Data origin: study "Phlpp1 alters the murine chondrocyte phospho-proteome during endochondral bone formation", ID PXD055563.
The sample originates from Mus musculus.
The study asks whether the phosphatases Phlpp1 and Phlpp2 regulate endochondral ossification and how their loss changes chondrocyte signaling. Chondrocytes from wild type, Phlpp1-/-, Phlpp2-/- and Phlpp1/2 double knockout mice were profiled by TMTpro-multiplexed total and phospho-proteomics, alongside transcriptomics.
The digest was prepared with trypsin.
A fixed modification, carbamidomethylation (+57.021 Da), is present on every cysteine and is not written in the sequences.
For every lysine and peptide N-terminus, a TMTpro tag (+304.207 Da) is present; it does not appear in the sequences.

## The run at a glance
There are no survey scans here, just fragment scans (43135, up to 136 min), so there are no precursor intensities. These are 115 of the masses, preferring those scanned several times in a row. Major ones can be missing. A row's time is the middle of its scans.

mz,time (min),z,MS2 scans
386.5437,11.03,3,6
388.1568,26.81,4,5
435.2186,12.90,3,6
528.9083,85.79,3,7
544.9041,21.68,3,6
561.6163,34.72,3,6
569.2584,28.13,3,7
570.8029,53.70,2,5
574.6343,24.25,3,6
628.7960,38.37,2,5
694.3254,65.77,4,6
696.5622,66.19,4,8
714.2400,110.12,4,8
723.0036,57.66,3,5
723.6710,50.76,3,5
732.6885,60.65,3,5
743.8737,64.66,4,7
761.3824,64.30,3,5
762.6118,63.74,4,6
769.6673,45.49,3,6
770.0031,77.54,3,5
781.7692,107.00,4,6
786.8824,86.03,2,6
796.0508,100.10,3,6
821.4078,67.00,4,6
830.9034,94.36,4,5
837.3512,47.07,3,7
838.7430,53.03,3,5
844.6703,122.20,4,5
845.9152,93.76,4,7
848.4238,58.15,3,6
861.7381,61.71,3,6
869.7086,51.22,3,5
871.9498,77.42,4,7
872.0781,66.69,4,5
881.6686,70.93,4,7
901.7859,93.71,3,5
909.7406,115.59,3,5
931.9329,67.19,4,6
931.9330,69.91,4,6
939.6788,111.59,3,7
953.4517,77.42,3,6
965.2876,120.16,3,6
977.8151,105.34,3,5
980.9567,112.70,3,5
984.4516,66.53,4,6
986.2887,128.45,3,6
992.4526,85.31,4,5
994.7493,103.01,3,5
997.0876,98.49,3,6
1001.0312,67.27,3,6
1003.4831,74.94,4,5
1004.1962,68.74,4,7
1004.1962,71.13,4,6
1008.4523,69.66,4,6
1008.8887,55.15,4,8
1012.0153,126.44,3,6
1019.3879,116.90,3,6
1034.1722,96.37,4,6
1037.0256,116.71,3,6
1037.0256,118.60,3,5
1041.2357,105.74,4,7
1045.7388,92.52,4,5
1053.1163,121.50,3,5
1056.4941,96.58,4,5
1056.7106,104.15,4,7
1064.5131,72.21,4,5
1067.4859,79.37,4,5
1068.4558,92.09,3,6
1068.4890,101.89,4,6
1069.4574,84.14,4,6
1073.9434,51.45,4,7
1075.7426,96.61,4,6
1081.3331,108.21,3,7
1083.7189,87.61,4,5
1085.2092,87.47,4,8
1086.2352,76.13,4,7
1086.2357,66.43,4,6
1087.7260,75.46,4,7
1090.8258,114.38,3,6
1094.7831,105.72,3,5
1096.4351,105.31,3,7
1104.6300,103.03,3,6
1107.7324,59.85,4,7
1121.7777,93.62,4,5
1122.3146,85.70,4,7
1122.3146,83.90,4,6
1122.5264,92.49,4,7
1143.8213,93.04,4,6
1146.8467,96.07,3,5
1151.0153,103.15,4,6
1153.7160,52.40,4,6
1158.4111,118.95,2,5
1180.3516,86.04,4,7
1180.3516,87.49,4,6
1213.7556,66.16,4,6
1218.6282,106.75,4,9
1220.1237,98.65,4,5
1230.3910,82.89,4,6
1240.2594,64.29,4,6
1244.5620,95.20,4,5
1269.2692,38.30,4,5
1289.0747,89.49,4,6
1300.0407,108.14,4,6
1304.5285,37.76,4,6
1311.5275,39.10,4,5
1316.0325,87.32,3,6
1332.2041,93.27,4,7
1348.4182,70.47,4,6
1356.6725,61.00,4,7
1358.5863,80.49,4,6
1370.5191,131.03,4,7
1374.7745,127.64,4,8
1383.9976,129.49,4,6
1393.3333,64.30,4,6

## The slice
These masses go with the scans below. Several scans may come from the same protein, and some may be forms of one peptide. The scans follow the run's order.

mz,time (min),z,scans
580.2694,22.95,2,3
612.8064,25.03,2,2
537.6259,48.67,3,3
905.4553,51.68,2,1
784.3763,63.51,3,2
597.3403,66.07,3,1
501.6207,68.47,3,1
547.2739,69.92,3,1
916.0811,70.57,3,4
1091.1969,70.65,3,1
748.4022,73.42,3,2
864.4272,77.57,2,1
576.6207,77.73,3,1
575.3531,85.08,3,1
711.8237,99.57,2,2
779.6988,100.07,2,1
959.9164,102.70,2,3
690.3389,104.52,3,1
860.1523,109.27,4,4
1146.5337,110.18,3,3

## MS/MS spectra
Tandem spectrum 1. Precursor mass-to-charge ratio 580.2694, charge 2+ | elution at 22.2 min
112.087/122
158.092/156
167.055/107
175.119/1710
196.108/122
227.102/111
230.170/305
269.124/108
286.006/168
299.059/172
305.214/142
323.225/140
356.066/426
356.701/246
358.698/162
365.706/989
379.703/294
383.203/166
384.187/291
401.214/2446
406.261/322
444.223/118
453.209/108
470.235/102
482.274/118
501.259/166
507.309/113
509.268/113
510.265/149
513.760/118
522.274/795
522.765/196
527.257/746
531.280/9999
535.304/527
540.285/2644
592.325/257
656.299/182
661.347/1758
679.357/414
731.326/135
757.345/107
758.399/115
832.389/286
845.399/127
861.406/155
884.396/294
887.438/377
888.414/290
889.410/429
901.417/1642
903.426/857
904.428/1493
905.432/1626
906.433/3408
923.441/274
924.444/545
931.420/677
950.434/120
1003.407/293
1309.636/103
Match: TEGS(+79.97)PER (prob. 0.99)
From: DNA mismatch repair protein Mlh1 (Mlh1, Q9JK91)
Peak labels:
175.119	y1
401.214	y3
406.261	b1
535.304	b2
592.325	b3
158.092	y1-NH3
383.203	y3-H2O
384.187	y3-NH3
470.235	y4-H3PO4
527.257	y5-H3PO4
656.299	y6-H3PO4
661.347	b4-H3PO4
758.399	b5-H3PO4
887.438	b6-H3PO4
507.309	a2
531.280	precursor-H3PO4 2+
227.102	int PE
112.087	immonium R-NH3
305.214	intact tag

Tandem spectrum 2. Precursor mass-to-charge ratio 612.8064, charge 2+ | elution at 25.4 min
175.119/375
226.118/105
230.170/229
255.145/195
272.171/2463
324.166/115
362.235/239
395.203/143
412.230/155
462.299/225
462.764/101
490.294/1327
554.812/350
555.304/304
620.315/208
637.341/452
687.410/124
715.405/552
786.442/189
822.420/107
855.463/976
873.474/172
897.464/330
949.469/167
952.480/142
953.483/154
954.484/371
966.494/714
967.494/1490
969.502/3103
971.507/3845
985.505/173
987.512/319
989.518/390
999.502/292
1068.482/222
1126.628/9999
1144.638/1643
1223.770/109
Match: GQPQAS(+79.97)PR (prob. 0.99)
From: Growth factor receptor-bound protein 10 (Grb10, Q60760)
Peak labels:
175.119	y1
272.171	y2
362.235	b1
490.294	b2
715.405	b4
786.442	b5
255.145	y2-NH3
412.230	y4-H3PO4
637.341	y6-H3PO4
855.463	b6-H3PO4
462.299	a2
687.410	a4

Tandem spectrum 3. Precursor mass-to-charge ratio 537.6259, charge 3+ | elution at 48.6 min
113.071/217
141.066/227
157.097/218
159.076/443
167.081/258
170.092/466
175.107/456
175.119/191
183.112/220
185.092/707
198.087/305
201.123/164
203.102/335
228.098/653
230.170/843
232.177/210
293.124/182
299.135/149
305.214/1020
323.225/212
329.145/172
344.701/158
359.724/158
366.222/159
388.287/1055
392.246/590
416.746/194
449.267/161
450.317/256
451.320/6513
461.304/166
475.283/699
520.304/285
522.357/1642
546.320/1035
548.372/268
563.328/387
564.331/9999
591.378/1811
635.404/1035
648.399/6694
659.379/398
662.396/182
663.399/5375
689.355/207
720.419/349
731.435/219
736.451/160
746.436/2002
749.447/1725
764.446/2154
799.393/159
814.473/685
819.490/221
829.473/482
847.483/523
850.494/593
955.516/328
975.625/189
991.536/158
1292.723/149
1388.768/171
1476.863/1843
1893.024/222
Match: STAVTTGS(+79.97)AK (prob. 0.99)
From: RNA-binding protein Raly (Raly, Q64012)
Peak labels:
451.320	y1
522.357	y2
689.355	y3
392.246	b1
564.331	b3
663.399	b4
764.446	b5
591.378	y3-H3PO4
648.399	y4-H3PO4
749.447	y5-H3PO4
850.494	y6-H3PO4
475.283	b2-H2O
546.320	b3-H2O
746.436	b5-H2O
847.483	b6-H2O
991.536	b8-H3PO4
635.404	a4
736.451	a5
141.066	int TG-H2O
159.076	int TG
175.107	int TT-CO
183.112	int VT-H2O
185.092	int TT-H2O
201.123	int VT
203.102	int TT
305.214	intact tag

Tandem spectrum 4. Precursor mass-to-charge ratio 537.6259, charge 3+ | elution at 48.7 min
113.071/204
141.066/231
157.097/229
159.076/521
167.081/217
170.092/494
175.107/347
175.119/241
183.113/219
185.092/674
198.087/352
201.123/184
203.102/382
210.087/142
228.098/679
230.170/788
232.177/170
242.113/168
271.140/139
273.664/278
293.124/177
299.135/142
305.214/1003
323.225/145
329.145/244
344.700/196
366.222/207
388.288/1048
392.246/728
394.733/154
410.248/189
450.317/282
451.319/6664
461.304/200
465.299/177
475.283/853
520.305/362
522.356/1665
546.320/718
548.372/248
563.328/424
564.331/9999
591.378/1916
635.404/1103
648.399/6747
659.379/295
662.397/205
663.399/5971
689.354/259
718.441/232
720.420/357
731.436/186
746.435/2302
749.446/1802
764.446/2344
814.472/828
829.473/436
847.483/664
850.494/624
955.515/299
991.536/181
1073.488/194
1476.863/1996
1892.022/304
Same precursor as scan 3 and at about the same time. The peaks in common include that scan's b1, b3, b4, b5, y1, y2 and y3.
Match: STAVTTGS(+79.97)AK (prob. 0.99)
From: RNA-binding protein Raly (Raly, Q64012)
Peak labels:
451.319	y1
522.356	y2
689.354	y3
392.246	b1
564.331	b3
663.399	b4
764.446	b5
591.378	y3-H3PO4
648.399	y4-H3PO4
749.446	y5-H3PO4
850.494	y6-H3PO4
475.283	b2-H2O
546.320	b3-H2O
746.435	b5-H2O
847.483	b6-H2O
991.536	b8-H3PO4
465.299	a2
635.404	a4
141.066	int TG-H2O
159.076	int TG
175.107	int TT-CO
183.113	int VT-H2O
185.092	int TT-H2O
201.123	int VT
203.102	int TT
305.214	intact tag

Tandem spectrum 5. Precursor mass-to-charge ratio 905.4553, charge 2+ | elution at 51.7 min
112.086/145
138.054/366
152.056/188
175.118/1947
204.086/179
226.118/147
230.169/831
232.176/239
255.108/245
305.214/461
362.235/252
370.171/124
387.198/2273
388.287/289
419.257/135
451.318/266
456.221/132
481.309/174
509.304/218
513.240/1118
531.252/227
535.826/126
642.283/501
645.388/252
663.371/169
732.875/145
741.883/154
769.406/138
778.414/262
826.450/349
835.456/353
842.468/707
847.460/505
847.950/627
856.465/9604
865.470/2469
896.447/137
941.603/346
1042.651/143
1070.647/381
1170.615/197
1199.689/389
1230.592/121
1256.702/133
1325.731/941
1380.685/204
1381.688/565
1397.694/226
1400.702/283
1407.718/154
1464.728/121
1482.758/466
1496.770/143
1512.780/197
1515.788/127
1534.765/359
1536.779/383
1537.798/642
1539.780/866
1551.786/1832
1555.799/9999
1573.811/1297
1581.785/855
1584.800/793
Match: GFKEEGS(+79.97)PDR (prob. 0.99)
From: Golgin subfamily A member 3 (Golga3, P55937)
Peak labels:
175.118	y1
387.198	y3
362.235	b1
509.304	b2
941.603	b3
1070.647	b4
1199.689	b5
1256.702	b6
370.171	y3-NH3
456.221	y4-H3PO4
513.240	y5-H3PO4
642.283	y6-H3PO4
1325.731	b7-H3PO4
663.371	b7-H3PO4 2+
1537.798	b9-H3PO4
769.406	b9-H3PO4 2+
481.309	a2
1042.651	a4
856.465	precursor-H3PO4 2+
896.447	precursor-H2O 2+
112.086	immonium R-NH3
305.214	intact tag

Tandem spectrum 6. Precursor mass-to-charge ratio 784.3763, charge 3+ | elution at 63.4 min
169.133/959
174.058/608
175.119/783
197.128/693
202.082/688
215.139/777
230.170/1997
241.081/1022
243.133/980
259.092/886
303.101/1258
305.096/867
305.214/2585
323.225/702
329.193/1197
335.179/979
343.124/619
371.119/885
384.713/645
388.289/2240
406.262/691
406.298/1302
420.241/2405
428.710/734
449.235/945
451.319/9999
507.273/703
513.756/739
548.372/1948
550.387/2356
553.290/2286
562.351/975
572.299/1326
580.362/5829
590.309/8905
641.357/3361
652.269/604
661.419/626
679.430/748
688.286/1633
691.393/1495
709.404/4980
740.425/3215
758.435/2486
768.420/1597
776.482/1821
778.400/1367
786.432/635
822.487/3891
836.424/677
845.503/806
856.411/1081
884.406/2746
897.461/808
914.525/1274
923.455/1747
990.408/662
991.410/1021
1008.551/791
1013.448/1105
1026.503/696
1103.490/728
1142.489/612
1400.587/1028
Match: DST(+79.97)PVEESNGELEEK (prob. 0.98)
From: tRNA (adenine(58)-N(1))-methyltransferase non-catalytic subunit TRM6 (Trmt6, Q8CE96)
Peak labels:
451.319	y1
580.362	y2
709.404	y3
822.487	y4
1008.551	y6
420.241	b1
507.273	b2
688.286	b3
884.406	b5
1013.448	b6
1142.489	b7
1400.587	b10
562.351	y2-H2O
691.393	y3-H2O
553.290	y7-NH3 2+
590.309	b3-H3PO4
786.432	b5-H3PO4
856.411	a5
169.133	int PV-CO
197.128	int PV
202.082	int SN
215.139	int EL-CO
241.081	int EE-H2O
243.133	int EL
259.092	int EE
305.214	intact tag

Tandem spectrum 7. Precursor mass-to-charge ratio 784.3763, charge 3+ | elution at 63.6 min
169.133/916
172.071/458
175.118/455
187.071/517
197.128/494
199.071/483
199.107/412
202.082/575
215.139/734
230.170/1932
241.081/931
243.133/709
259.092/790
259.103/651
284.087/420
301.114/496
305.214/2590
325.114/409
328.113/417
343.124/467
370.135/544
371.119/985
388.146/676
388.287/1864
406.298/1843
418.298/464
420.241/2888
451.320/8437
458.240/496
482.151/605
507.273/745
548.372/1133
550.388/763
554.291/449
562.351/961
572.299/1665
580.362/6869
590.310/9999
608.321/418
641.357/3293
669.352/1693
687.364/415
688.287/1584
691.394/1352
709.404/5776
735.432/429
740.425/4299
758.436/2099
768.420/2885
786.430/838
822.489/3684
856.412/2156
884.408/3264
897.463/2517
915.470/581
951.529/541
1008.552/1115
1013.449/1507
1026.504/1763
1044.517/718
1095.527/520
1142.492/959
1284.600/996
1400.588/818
Same precursor as scan 6 and at about the same time. Shared peaks include that scan's b6, b7, b10, y1, y2, y3, y4 and y6.
Match: DST(+79.97)PVEESNGELEEK (prob. 0.95)
From: tRNA (adenine(58)-N(1))-methyltransferase non-catalytic subunit TRM6 (Trmt6, Q8CE96)
Peak labels:
451.320	y1
580.362	y2
709.404	y3
822.489	y4
951.529	y5
1008.552	y6
420.241	b1
507.273	b2
688.287	b3
884.408	b5
1013.449	b6
1142.492	b7
1400.588	b10
562.351	y2-H2O
691.394	y3-H2O
590.310	b3-H3PO4
687.364	b4-H3PO4
786.430	b5-H3PO4
915.470	b6-H3PO4
1044.517	b7-H3PO4
856.412	a5
169.133	int PV-CO
172.071	int NG
187.071	int GE
197.128	int PV
202.082	int SN
215.139	int EL-CO
241.081	int EE-H2O
243.133	int EL
259.092	int EE
259.103	int SNG
301.114	int NGE
388.146	int ESNG
305.214	intact tag

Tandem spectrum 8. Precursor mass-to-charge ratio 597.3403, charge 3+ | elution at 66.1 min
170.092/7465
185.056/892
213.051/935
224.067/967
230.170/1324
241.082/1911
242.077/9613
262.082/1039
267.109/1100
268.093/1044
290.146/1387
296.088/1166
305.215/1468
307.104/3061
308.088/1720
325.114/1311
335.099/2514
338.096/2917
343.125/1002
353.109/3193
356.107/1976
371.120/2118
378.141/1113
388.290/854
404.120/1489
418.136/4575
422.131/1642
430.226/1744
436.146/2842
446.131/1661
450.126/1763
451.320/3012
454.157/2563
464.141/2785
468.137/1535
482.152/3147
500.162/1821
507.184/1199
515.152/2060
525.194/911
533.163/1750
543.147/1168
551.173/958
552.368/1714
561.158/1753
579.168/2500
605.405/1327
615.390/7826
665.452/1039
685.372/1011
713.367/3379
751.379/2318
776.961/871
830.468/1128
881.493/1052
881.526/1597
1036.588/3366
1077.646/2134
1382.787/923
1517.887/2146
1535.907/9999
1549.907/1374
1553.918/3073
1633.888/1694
Match: ART(+79.97)PVSELTK (prob. 0.98)
From: NEDD4-binding protein 1 (N4bp1, Q6A037)
Peak labels:
451.320	y1
552.368	y2
665.452	y3
881.526	y5
1077.646	y7
713.367	b3
615.390	b3-H3PO4
685.372	a3
305.215	intact tag

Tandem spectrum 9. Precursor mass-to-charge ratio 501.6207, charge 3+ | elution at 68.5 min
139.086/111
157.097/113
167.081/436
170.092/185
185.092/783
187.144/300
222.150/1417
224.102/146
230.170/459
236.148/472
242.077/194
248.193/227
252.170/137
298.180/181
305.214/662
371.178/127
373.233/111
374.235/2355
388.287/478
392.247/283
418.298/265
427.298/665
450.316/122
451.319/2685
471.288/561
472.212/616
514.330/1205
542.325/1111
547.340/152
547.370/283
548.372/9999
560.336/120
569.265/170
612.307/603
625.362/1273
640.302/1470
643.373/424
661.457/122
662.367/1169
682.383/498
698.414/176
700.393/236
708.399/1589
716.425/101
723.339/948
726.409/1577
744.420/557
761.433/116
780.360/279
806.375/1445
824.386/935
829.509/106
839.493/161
Match: S(+79.97)PATTLPK (prob. 0.99)
From: Microtubule-associated protein 4 (Map4, P27546)
Peak labels:
451.319	y1
548.372	y2
661.457	y3
472.212	b1
569.265	b2
640.302	b3
471.288	b2-H3PO4
542.325	b3-H3PO4
643.373	b4-H3PO4
723.339	b4-H2O
744.420	b5-H3PO4
824.386	b5-H2O
612.307	a3
305.214	intact tag

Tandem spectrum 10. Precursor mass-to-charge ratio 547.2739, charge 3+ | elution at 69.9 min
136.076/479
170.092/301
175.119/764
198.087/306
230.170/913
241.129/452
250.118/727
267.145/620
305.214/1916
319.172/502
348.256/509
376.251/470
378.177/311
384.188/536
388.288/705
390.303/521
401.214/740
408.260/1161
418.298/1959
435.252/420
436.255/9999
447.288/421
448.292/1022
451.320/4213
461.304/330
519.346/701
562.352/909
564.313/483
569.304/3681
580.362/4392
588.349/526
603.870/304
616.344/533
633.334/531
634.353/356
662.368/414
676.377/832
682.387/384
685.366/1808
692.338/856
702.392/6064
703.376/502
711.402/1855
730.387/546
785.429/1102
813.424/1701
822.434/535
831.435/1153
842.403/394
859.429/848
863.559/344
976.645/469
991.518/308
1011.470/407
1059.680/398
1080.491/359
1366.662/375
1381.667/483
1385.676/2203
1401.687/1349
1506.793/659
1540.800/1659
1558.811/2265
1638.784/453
Match: MPTS(+79.97)QMEK (prob. 0.90) / MPT(+79.97)SQMEK (prob. 0.05)
From: Growth factor receptor-bound protein 10 (Grb10, Q60760)
Peak labels under the best match:
451.320	y1
580.362	y2
711.402	y3
436.255	b1
634.353	b3
562.352	y2-H2O
822.434	y4-NH3
616.344	b3-H2O
703.376	b4-H3PO4
831.435	b5-H3PO4
408.260	a1
305.214	intact tag

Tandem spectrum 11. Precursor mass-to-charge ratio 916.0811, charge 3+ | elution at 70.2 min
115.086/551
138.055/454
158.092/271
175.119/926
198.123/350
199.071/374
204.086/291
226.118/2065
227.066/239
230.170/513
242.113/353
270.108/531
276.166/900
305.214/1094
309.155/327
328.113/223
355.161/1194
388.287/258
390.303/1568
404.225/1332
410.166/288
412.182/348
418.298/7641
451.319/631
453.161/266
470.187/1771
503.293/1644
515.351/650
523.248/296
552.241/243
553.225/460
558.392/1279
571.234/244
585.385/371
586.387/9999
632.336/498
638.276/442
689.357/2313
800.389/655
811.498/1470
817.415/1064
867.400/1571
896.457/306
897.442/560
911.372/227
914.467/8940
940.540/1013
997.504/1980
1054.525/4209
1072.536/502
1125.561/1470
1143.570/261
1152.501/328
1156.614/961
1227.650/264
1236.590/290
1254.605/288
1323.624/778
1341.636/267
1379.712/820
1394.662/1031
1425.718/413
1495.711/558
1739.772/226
Match: LPAPQEDTAS(+79.97)EAGT(+79.97)PQGEVQTR (prob. 0.80) / LPAPQEDT(+79.97)ASEAGT(+79.97)PQGEVQTR (prob. 0.15)
From: RNA-binding protein Raly (Raly, Q64012)
Peak labels under the best match:
175.119	y1
276.166	y2
404.225	y3
503.293	y4
632.336	y5
689.357	y6
817.415	y7
914.467	y8
1152.501	y10
418.298	b1
515.351	b2
586.387	b3
811.498	b5
940.540	b6
1156.614	b8
1227.650	b9
1394.662	b10
158.092	y1-NH3
800.389	y7-NH3
896.457	y8-H2O
897.442	y8-NH3
997.504	y9-H3PO4
1054.525	y10-H3PO4
1125.561	y11-H3PO4
1254.605	y12-H3PO4
1425.718	b11-H3PO4
390.303	a1
558.392	a3
198.123	int PQ-CO
226.118	int PQ
355.161	int PQE
412.182	int PQGE
470.187	int PQED
523.248	int PAPQE
571.234	int PQEDT
638.276	int PAPQED
305.214	intact tag

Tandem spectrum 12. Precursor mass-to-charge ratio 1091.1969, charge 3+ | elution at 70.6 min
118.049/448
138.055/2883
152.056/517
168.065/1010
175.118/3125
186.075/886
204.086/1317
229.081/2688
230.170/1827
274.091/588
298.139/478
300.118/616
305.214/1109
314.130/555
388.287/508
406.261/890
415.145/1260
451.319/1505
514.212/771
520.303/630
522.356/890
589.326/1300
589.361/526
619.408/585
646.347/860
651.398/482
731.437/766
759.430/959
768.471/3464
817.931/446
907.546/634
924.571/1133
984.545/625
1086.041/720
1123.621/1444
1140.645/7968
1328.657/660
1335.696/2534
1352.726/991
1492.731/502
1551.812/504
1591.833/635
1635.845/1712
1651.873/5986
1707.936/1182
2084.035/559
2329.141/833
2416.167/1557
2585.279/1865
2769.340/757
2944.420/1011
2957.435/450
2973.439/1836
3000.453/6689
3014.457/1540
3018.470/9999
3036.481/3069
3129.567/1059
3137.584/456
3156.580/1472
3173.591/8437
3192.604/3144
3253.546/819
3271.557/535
Match: TNS(+79.97)GISSASGGSTEPTTPDSERPAQALLR (prob. 0.85)
From: Ral GTPase-activating protein subunit beta (Ralgapb, Q8BQZ4)
Peak labels:
175.118	y1
768.471	y7
924.571	y8
1140.645	y10
1352.726	y12
1651.873	y15
2585.279	y26
406.261	b1
520.303	b2
907.546	y8-NH3
1123.621	y10-NH3
1335.696	y12-NH3
817.931	y15-NH3 2+
589.326	b3-H3PO4
646.347	b4-H3PO4
759.430	b5-H3PO4
3271.557	precursor
300.118	int PDS
305.214	intact tag

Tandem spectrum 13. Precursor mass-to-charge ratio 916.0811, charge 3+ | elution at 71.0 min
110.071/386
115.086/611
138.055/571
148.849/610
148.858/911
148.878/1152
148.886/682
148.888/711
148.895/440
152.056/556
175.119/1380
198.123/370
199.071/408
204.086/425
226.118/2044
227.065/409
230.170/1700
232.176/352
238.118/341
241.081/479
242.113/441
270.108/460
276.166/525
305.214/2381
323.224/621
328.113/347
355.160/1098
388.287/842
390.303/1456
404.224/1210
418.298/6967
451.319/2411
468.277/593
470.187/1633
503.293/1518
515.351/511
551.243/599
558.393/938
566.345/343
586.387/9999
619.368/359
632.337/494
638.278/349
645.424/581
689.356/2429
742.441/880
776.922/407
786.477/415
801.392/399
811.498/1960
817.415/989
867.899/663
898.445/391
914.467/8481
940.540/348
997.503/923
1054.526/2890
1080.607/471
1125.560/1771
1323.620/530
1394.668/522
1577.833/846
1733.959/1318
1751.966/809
Match: LPAPQEDT(+79.97)ASEAGT(+79.97)PQGEVQTR (prob. 0.65) / LPAPQEDTAS(+79.97)EAGT(+79.97)PQGEVQTR (prob. 0.30)
From: RNA-binding protein Raly (Raly, Q64012)
Peak labels under the best match:
175.119	y1
276.166	y2
404.224	y3
503.293	y4
632.337	y5
689.356	y6
817.415	y7
914.467	y8
418.298	b1
515.351	b2
586.387	b3
811.498	b5
940.540	b6
997.503	y9-H3PO4
1054.526	y10-H3PO4
1125.560	y11-H3PO4
390.303	a1
558.393	a3
198.123	int PQ-CO
226.118	int PQ
355.160	int PQE
470.187	int PQED
638.278	int PAPQED
305.214	intact tag

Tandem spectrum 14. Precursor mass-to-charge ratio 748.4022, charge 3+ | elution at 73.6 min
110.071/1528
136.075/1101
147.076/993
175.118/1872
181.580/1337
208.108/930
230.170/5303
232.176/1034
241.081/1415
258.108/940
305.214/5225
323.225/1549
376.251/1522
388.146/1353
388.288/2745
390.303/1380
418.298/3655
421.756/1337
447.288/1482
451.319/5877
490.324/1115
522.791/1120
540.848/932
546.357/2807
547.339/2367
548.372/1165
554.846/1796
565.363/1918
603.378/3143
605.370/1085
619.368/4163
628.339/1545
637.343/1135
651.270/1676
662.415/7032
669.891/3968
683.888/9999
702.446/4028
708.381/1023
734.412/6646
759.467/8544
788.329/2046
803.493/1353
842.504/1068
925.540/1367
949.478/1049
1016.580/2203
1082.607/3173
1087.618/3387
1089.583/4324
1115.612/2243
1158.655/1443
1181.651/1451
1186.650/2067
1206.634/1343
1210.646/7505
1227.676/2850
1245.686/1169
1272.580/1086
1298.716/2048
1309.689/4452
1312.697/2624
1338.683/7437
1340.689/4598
Match: AAVGVTGNDITT(+79.97)PPNK (prob. 0.98)
From: Microtubule-associated protein 4 (Map4, P27546)
Peak labels:
451.319	y1
565.363	y2
662.415	y3
759.467	y4
376.251	b1
447.288	b2
546.357	b3
603.378	b4
702.446	b5
803.493	b6
1089.583	b9
421.756	y5-H3PO4 2+
842.504	b7-H2O
388.146	int TGND
305.214	intact tag

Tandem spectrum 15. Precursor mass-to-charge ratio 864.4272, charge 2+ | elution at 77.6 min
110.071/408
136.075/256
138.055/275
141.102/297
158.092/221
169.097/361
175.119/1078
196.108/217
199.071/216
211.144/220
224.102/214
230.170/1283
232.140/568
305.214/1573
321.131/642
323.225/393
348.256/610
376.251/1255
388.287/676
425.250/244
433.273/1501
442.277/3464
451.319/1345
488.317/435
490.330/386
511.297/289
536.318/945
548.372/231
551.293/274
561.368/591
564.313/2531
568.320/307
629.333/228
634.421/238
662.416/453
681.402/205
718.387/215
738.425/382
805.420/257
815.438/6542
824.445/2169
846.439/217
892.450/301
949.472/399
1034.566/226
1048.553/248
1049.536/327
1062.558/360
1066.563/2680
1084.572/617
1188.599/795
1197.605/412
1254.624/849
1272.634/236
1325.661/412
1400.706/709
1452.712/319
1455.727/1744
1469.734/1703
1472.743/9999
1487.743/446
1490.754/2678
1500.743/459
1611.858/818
Match: AGMPGSSGLGS(+79.97)PLGR (prob. 0.99)
From: Bridge-like lipid transfer protein family member 1 (Bltp1, A2AAE1)
Peak labels:
175.119	y1
232.140	y2
442.277	y4
376.251	b1
433.273	b2
564.313	b3
718.387	b5
805.420	b6
892.450	b7
949.472	b8
1062.558	b9
158.092	y1-NH3
425.250	y4-NH3
511.297	y5-H3PO4
568.320	y6-H3PO4
681.402	y7-H3PO4
738.425	y8-H3PO4
1066.563	y12-H3PO4
1197.605	y13-H3PO4
1254.624	y14-H3PO4
1188.599	b11-H3PO4
348.256	a1
536.318	a3
1034.566	a9
815.438	precursor-H3PO4 2+
211.144	int PL
305.214	intact tag

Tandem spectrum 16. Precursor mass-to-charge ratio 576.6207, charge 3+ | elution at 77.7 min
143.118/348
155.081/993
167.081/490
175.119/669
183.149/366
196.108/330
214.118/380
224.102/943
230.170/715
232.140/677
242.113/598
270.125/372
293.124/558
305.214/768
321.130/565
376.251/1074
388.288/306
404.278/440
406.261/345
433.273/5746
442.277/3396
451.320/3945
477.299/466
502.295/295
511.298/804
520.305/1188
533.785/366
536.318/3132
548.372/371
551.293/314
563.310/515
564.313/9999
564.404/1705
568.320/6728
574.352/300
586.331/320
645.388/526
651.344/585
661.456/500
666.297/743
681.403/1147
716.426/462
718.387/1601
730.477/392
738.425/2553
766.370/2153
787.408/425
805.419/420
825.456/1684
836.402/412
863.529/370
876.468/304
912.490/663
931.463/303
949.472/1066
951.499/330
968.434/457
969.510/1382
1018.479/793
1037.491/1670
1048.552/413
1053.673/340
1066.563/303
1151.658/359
The same neutral mass as scan 15, at another charge and at about the same time. Shared peaks include scan 15's b2, b3, b5, b6, b8, y1, y2 and y4.
Match: AGMPGSSGLGS(+79.97)PLGR (prob. 0.99)
From: Bridge-like lipid transfer protein family member 1 (Bltp1, A2AAE1)
Peak labels:
175.119	y1
232.140	y2
442.277	y4
666.297	y6
836.402	y8
376.251	b1
433.273	b2
564.313	b3
718.387	b5
805.419	b6
949.472	b8
511.298	y5-H3PO4
568.320	y6-H3PO4
681.403	y7-H3PO4
738.425	y8-H3PO4
825.456	y9-H3PO4
912.490	y10-H3PO4
969.510	y11-H3PO4
1066.563	y12-H3PO4
533.785	y12-H3PO4 2+
787.408	b6-H2O
931.463	b8-H2O
536.318	a3
155.081	int PG
224.102	int PGS-H2O
242.113	int PGS
305.214	intact tag

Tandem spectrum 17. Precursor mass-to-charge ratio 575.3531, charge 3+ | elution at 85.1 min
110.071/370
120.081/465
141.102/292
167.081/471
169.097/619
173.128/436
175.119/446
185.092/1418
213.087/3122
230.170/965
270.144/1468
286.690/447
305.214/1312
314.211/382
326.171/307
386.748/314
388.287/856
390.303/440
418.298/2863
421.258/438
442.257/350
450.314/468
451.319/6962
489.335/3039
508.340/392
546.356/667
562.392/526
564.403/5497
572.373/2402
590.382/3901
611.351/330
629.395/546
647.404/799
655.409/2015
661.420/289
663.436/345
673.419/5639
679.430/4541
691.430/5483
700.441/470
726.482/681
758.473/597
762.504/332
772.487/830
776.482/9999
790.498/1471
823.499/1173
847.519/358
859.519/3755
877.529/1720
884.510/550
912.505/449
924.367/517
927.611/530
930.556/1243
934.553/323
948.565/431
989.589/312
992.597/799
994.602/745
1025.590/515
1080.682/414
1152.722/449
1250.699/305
Match: LATTVSAPDLK (prob. 0.99)
From: Microtubule-associated protein 4 (Map4, P27546)
Peak labels:
451.319	y1
564.403	y2
679.430	y3
776.482	y4
847.519	y5
934.553	y6
418.298	b1
489.335	b2
590.382	b3
691.430	b4
790.498	b5
877.529	b6
948.565	b7
661.420	y3-H2O
758.473	y4-H2O
572.373	b3-H2O
673.419	b4-H2O
772.487	b5-H2O
859.519	b6-H2O
930.556	b7-H2O
390.303	a1
562.392	a3
663.436	a4
762.504	a5
141.102	int AP-CO
169.097	int AP
185.092	int PD-CO
213.087	int PD
326.171	int PDL
305.214	intact tag

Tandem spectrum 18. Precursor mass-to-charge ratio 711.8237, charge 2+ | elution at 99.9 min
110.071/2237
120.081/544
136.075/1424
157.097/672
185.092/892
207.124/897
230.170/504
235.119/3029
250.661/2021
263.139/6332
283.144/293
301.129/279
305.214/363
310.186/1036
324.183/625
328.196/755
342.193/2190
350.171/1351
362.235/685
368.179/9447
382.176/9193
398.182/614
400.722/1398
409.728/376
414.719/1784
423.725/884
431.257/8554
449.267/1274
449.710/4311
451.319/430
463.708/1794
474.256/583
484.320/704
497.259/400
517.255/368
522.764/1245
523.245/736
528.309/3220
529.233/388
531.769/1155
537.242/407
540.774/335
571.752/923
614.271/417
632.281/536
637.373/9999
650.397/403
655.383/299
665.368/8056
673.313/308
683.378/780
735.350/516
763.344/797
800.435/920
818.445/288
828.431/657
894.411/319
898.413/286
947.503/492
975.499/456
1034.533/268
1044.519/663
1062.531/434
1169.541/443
Match: GS(+79.97)PHYFSPF (prob. 0.99)
From: Serine/arginine-rich splicing factor 9 (Srsf9, Q9D0B0)
Peak labels:
263.139	y2
350.171	y3
894.411	y7
362.235	b1
529.233	b2
763.344	b4
382.176	b4 2+
463.708	b5 2+
537.242	b6 2+
431.257	b2-H3PO4
528.309	b3-H3PO4
665.368	b4-H3PO4
828.431	b5-H3PO4
414.719	b5-H3PO4 2+
975.499	b6-H3PO4
1062.531	b7-H3PO4
531.769	b7-H3PO4 2+
571.752	b7-H2O 2+
735.350	a4
157.097	int SP-CO
185.092	int SP
207.124	int PH-CO
235.119	int PH
301.129	int HY
398.182	int PHY
632.281	int PHYFS
110.071	immonium H
120.081	immonium F
136.075	immonium Y
305.214	intact tag

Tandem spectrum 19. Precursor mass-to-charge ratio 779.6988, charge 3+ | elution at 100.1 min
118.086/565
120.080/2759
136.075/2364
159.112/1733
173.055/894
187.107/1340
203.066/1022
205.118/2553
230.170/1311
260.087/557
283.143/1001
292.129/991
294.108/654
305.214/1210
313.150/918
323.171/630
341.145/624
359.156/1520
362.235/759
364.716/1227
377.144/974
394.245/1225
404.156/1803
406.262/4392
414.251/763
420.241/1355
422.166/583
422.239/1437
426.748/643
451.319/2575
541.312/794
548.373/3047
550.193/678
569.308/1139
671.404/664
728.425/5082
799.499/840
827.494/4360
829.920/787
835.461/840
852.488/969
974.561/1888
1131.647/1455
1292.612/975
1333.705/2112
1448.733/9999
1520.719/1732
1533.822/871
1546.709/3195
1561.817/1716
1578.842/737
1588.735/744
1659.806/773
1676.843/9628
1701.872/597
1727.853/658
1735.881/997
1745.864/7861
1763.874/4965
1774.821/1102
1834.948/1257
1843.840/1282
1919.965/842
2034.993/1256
Match: DLYRPLS(+79.97)SDDLDSVGDSV (prob. 0.60) / DLYRPLSS(+79.97)DDLDSVGDSV (prob. 0.40)
From: Isoform 2 of Serine/threonine-protein kinase DCLK1 (Dclk1, Q9JLM8-2)
Peak labels under the best match:
118.086	y1
205.118	y2
420.241	b1
852.488	b4
426.748	b4 2+
1546.709	b10
1659.806	b11
1774.821	b12
187.107	y2-H2O
359.156	y4-H2O
835.461	b4-NH3
1131.647	b7-H3PO4
1333.705	b9-H3PO4
1448.733	b10-H3PO4
1561.817	b11-H3PO4
1676.843	b12-H3PO4
1763.874	b13-H3PO4
1843.840	b13-H2O
1919.965	b15-H3PO4
2034.993	b16-H3PO4
173.055	int GD
203.066	int SD
260.087	int GDS
136.075	immonium Y
305.214	intact tag

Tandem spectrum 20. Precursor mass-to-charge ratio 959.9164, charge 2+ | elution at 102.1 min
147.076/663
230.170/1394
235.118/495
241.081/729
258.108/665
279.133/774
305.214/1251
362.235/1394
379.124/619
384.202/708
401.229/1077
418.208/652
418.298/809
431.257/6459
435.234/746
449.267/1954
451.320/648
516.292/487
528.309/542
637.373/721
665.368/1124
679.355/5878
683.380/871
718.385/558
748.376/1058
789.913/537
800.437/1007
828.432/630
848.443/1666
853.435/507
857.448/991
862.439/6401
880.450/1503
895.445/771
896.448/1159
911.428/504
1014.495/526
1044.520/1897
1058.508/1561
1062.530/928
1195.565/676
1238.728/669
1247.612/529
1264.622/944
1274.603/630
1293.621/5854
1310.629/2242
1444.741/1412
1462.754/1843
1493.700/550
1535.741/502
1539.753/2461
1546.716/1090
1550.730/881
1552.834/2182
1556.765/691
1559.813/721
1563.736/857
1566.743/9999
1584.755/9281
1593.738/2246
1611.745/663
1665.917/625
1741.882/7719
Match: GS(+79.97)PHYFS(+79.97)PFRPY (prob. 0.99)
From: Serine/arginine-rich splicing factor 9 (Srsf9, Q9D0B0)
Peak labels:
279.133	y2
435.234	y3
679.355	y5
362.235	b1
418.208	y3-NH3
748.376	y6-H3PO4
895.445	y7-H3PO4
1058.508	y8-H3PO4
1195.565	y9-H3PO4
431.257	b2-H3PO4
528.309	b3-H3PO4
665.368	b4-H3PO4
828.432	b5-H3PO4
401.229	int PFR
305.214	intact tag

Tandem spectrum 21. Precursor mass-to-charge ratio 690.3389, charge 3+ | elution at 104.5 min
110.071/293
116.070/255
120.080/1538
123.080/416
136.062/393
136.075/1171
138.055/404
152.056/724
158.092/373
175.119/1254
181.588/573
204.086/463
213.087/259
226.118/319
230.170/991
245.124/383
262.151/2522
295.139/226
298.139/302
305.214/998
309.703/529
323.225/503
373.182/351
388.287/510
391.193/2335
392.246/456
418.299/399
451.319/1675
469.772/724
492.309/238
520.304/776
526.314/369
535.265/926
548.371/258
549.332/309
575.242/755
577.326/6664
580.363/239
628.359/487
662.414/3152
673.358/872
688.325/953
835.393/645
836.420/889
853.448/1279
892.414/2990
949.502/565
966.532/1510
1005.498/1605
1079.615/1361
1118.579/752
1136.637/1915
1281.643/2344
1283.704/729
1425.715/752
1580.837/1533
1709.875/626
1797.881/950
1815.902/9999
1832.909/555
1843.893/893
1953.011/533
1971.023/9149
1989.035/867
Match: RNDYLLGFLS(+79.97)DESR (prob. 0.99)
From: Secreted phosphoprotein 24 (Spp2, Q8K1I3)
Peak labels:
175.119	y1
262.151	y2
391.193	y3
853.448	b4
966.532	b5
1079.615	b6
1136.637	b7
1283.704	b8
158.092	y1-NH3
245.124	y2-NH3
373.182	y3-H2O
575.242	y5-H3PO4
688.325	y6-H3PO4
835.393	y7-H3PO4
892.414	y8-H3PO4
1005.498	y9-H3PO4
1118.579	y10-H3PO4
1281.643	y11-H3PO4
673.358	b3-NH3
836.420	b4-NH3
949.502	b5-NH3
1580.837	b11-H3PO4
1709.875	b12-H3PO4
120.080	immonium F
136.075	immonium Y
305.214	intact tag

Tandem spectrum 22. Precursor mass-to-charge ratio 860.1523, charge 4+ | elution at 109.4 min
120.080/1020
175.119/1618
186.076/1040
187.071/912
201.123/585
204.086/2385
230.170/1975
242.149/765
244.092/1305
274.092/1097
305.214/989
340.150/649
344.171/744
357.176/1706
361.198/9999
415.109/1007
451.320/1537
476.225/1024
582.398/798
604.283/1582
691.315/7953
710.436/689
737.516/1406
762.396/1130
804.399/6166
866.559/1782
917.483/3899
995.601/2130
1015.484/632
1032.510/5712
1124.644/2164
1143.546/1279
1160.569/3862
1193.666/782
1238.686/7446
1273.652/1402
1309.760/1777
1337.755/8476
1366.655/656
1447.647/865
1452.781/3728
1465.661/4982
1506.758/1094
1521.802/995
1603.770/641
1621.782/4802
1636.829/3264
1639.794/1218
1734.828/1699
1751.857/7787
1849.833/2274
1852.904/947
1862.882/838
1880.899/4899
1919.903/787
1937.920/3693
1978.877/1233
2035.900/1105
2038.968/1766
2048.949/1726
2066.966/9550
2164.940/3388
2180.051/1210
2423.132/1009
Match: KEEENVDS(+79.97)DDEGELQDLLSQDWR (prob. 0.99)
From: Zinc finger protein 830 (Znf830, Q8R1N0)
Peak labels:
175.119	y1
361.198	y2
476.225	y3
604.283	y4
691.315	y5
804.399	y6
917.483	y7
1032.510	y8
1160.569	y9
1273.652	y10
737.516	b1
866.559	b2
995.601	b3
1124.644	b4
1238.686	b5
1337.755	b6
1452.781	b7
1849.833	b10
1978.877	b11
2035.900	b12
2164.940	b13
344.171	y2-NH3
1015.484	y8-NH3
1143.546	y9-NH3
1521.802	b8-H3PO4
1636.829	b9-H3PO4
1751.857	b10-H3PO4
1880.899	b11-H3PO4
1937.920	b12-H3PO4
2066.966	b13-H3PO4
2180.051	b14-H3PO4
2423.132	b16-H3PO4
1309.760	a6
187.071	int EG
201.123	int LS
242.149	int LQ
244.092	int EN
357.176	int LQD
305.214	intact tag

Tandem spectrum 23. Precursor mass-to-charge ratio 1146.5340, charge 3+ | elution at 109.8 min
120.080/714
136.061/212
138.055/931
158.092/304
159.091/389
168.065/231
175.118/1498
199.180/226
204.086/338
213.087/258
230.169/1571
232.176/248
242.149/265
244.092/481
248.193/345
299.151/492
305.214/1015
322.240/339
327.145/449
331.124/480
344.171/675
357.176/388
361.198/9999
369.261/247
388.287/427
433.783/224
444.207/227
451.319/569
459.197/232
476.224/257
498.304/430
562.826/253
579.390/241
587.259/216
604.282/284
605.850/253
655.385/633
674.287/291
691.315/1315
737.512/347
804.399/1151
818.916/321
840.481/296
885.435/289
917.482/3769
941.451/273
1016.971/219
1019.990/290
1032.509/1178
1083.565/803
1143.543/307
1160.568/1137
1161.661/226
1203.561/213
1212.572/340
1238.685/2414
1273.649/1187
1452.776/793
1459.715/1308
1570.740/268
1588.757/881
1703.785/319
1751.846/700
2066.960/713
The same neutral mass as scan 22, in a different charge state and at about the same time. Shared peaks include that scan's y3, y4, y5, y6, y7, y8, y9 and y10.
Match: KEEENVDS(+79.97)DDEGELQDLLSQDWR (prob. 0.99)
From: Zinc finger protein 830 (Znf830, Q8R1N0)
Peak labels:
175.118	y1
361.198	y2
476.224	y3
604.282	y4
691.315	y5
804.399	y6
917.482	y7
1032.509	y8
1160.568	y9
1273.649	y10
1459.715	y12
1588.757	y13
1703.785	y14
737.512	b1
369.261	b1 2+
433.783	b2 2+
498.304	b3 2+
562.826	b4 2+
1238.685	b5
1452.776	b7
158.092	y1-NH3
344.171	y2-NH3
459.197	y3-NH3
587.259	y4-NH3
674.287	y5-NH3
1143.543	y9-NH3
1570.740	y13-H2O
818.916	b9-H3PO4 2+
1751.846	b10-H3PO4
2066.960	b13-H3PO4
242.149	int LQ
244.092	int EN
331.124	int SQD
357.176	int LQD
444.207	int LSQD
159.091	immonium W
305.214	intact tag

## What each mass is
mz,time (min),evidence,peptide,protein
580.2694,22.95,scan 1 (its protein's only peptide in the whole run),TEGS(+79.97)PER,Mlh1 (rests on one peptide)
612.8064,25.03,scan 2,GQPQAS(+79.97)PR,Grb10
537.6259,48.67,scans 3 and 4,STAVTTGS(+79.97)AK,Raly
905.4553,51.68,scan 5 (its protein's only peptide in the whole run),GFKEEGS(+79.97)PDR,Golga3 (rests on one peptide)
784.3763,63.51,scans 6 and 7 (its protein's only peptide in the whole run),DST(+79.97)PVEESNGELEEK,Trmt6 (rests on one peptide)
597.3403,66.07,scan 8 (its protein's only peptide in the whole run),ART(+79.97)PVSELTK,N4bp1 (rests on one peptide)
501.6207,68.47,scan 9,S(+79.97)PATTLPK,Map4
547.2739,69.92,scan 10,MPTS(+79.97)QMEK (site uncertain),Grb10
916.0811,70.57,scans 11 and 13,LPAPQEDTAS(+79.97)EAGT(+79.97)PQGEVQTR (site uncertain),Raly
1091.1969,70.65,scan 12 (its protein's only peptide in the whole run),TNS(+79.97)GISSASGGSTEPTTPDSERPAQALLR,Ralgapb (rests on one peptide)
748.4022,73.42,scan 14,AAVGVTGNDITT(+79.97)PPNK,Map4
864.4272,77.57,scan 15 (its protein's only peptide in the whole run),AGMPGSSGLGS(+79.97)PLGR,Bltp1 (rests on one peptide)
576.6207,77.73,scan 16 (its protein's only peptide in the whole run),AGMPGSSGLGS(+79.97)PLGR,Bltp1 (rests on one peptide)
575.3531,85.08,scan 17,LATTVSAPDLK,Map4
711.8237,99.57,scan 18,GS(+79.97)PHYFSPF,Srsf9
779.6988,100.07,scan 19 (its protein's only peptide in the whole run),DLYRPLS(+79.97)SDDLDSVGDSV (site uncertain),Dclk1 (rests on one peptide)
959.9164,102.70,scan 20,GS(+79.97)PHYFS(+79.97)PFRPY,Srsf9
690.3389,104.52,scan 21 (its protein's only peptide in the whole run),RNDYLLGFLS(+79.97)DESR,Spp2 (rests on one peptide)
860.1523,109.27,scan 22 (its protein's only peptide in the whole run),KEEENVDS(+79.97)DDEGELQDLLSQDWR,Znf830 (rests on one peptide)
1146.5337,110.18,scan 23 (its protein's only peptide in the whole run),KEEENVDS(+79.97)DDEGELQDLLSQDWR,Znf830 (rests on one peptide)

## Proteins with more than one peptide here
- Scans 2 and 10: 2 peptides of Growth factor receptor-bound protein 10 (Grb10, Q60760). These scans cover residues 45-52 and 184-191 of its 621 residues.
- Scans 3, 4, 11 and 13: 2 peptides of RNA-binding protein Raly (Raly, Q64012). These scans cover residues 170-179 and 261-282 of its 312 residues.
- Scans 9, 14 and 17: 3 peptides of Microtubule-associated protein 4 (Map4, P27546). These scans cover residues 647-662, 798-805 and 896-906 of its 1125 residues.
- Scans 18 and 20: 2 peptides of Serine/arginine-rich splicing factor 9 (Srsf9, Q9D0B0). These scans cover residues 211-222 of its 222 residues.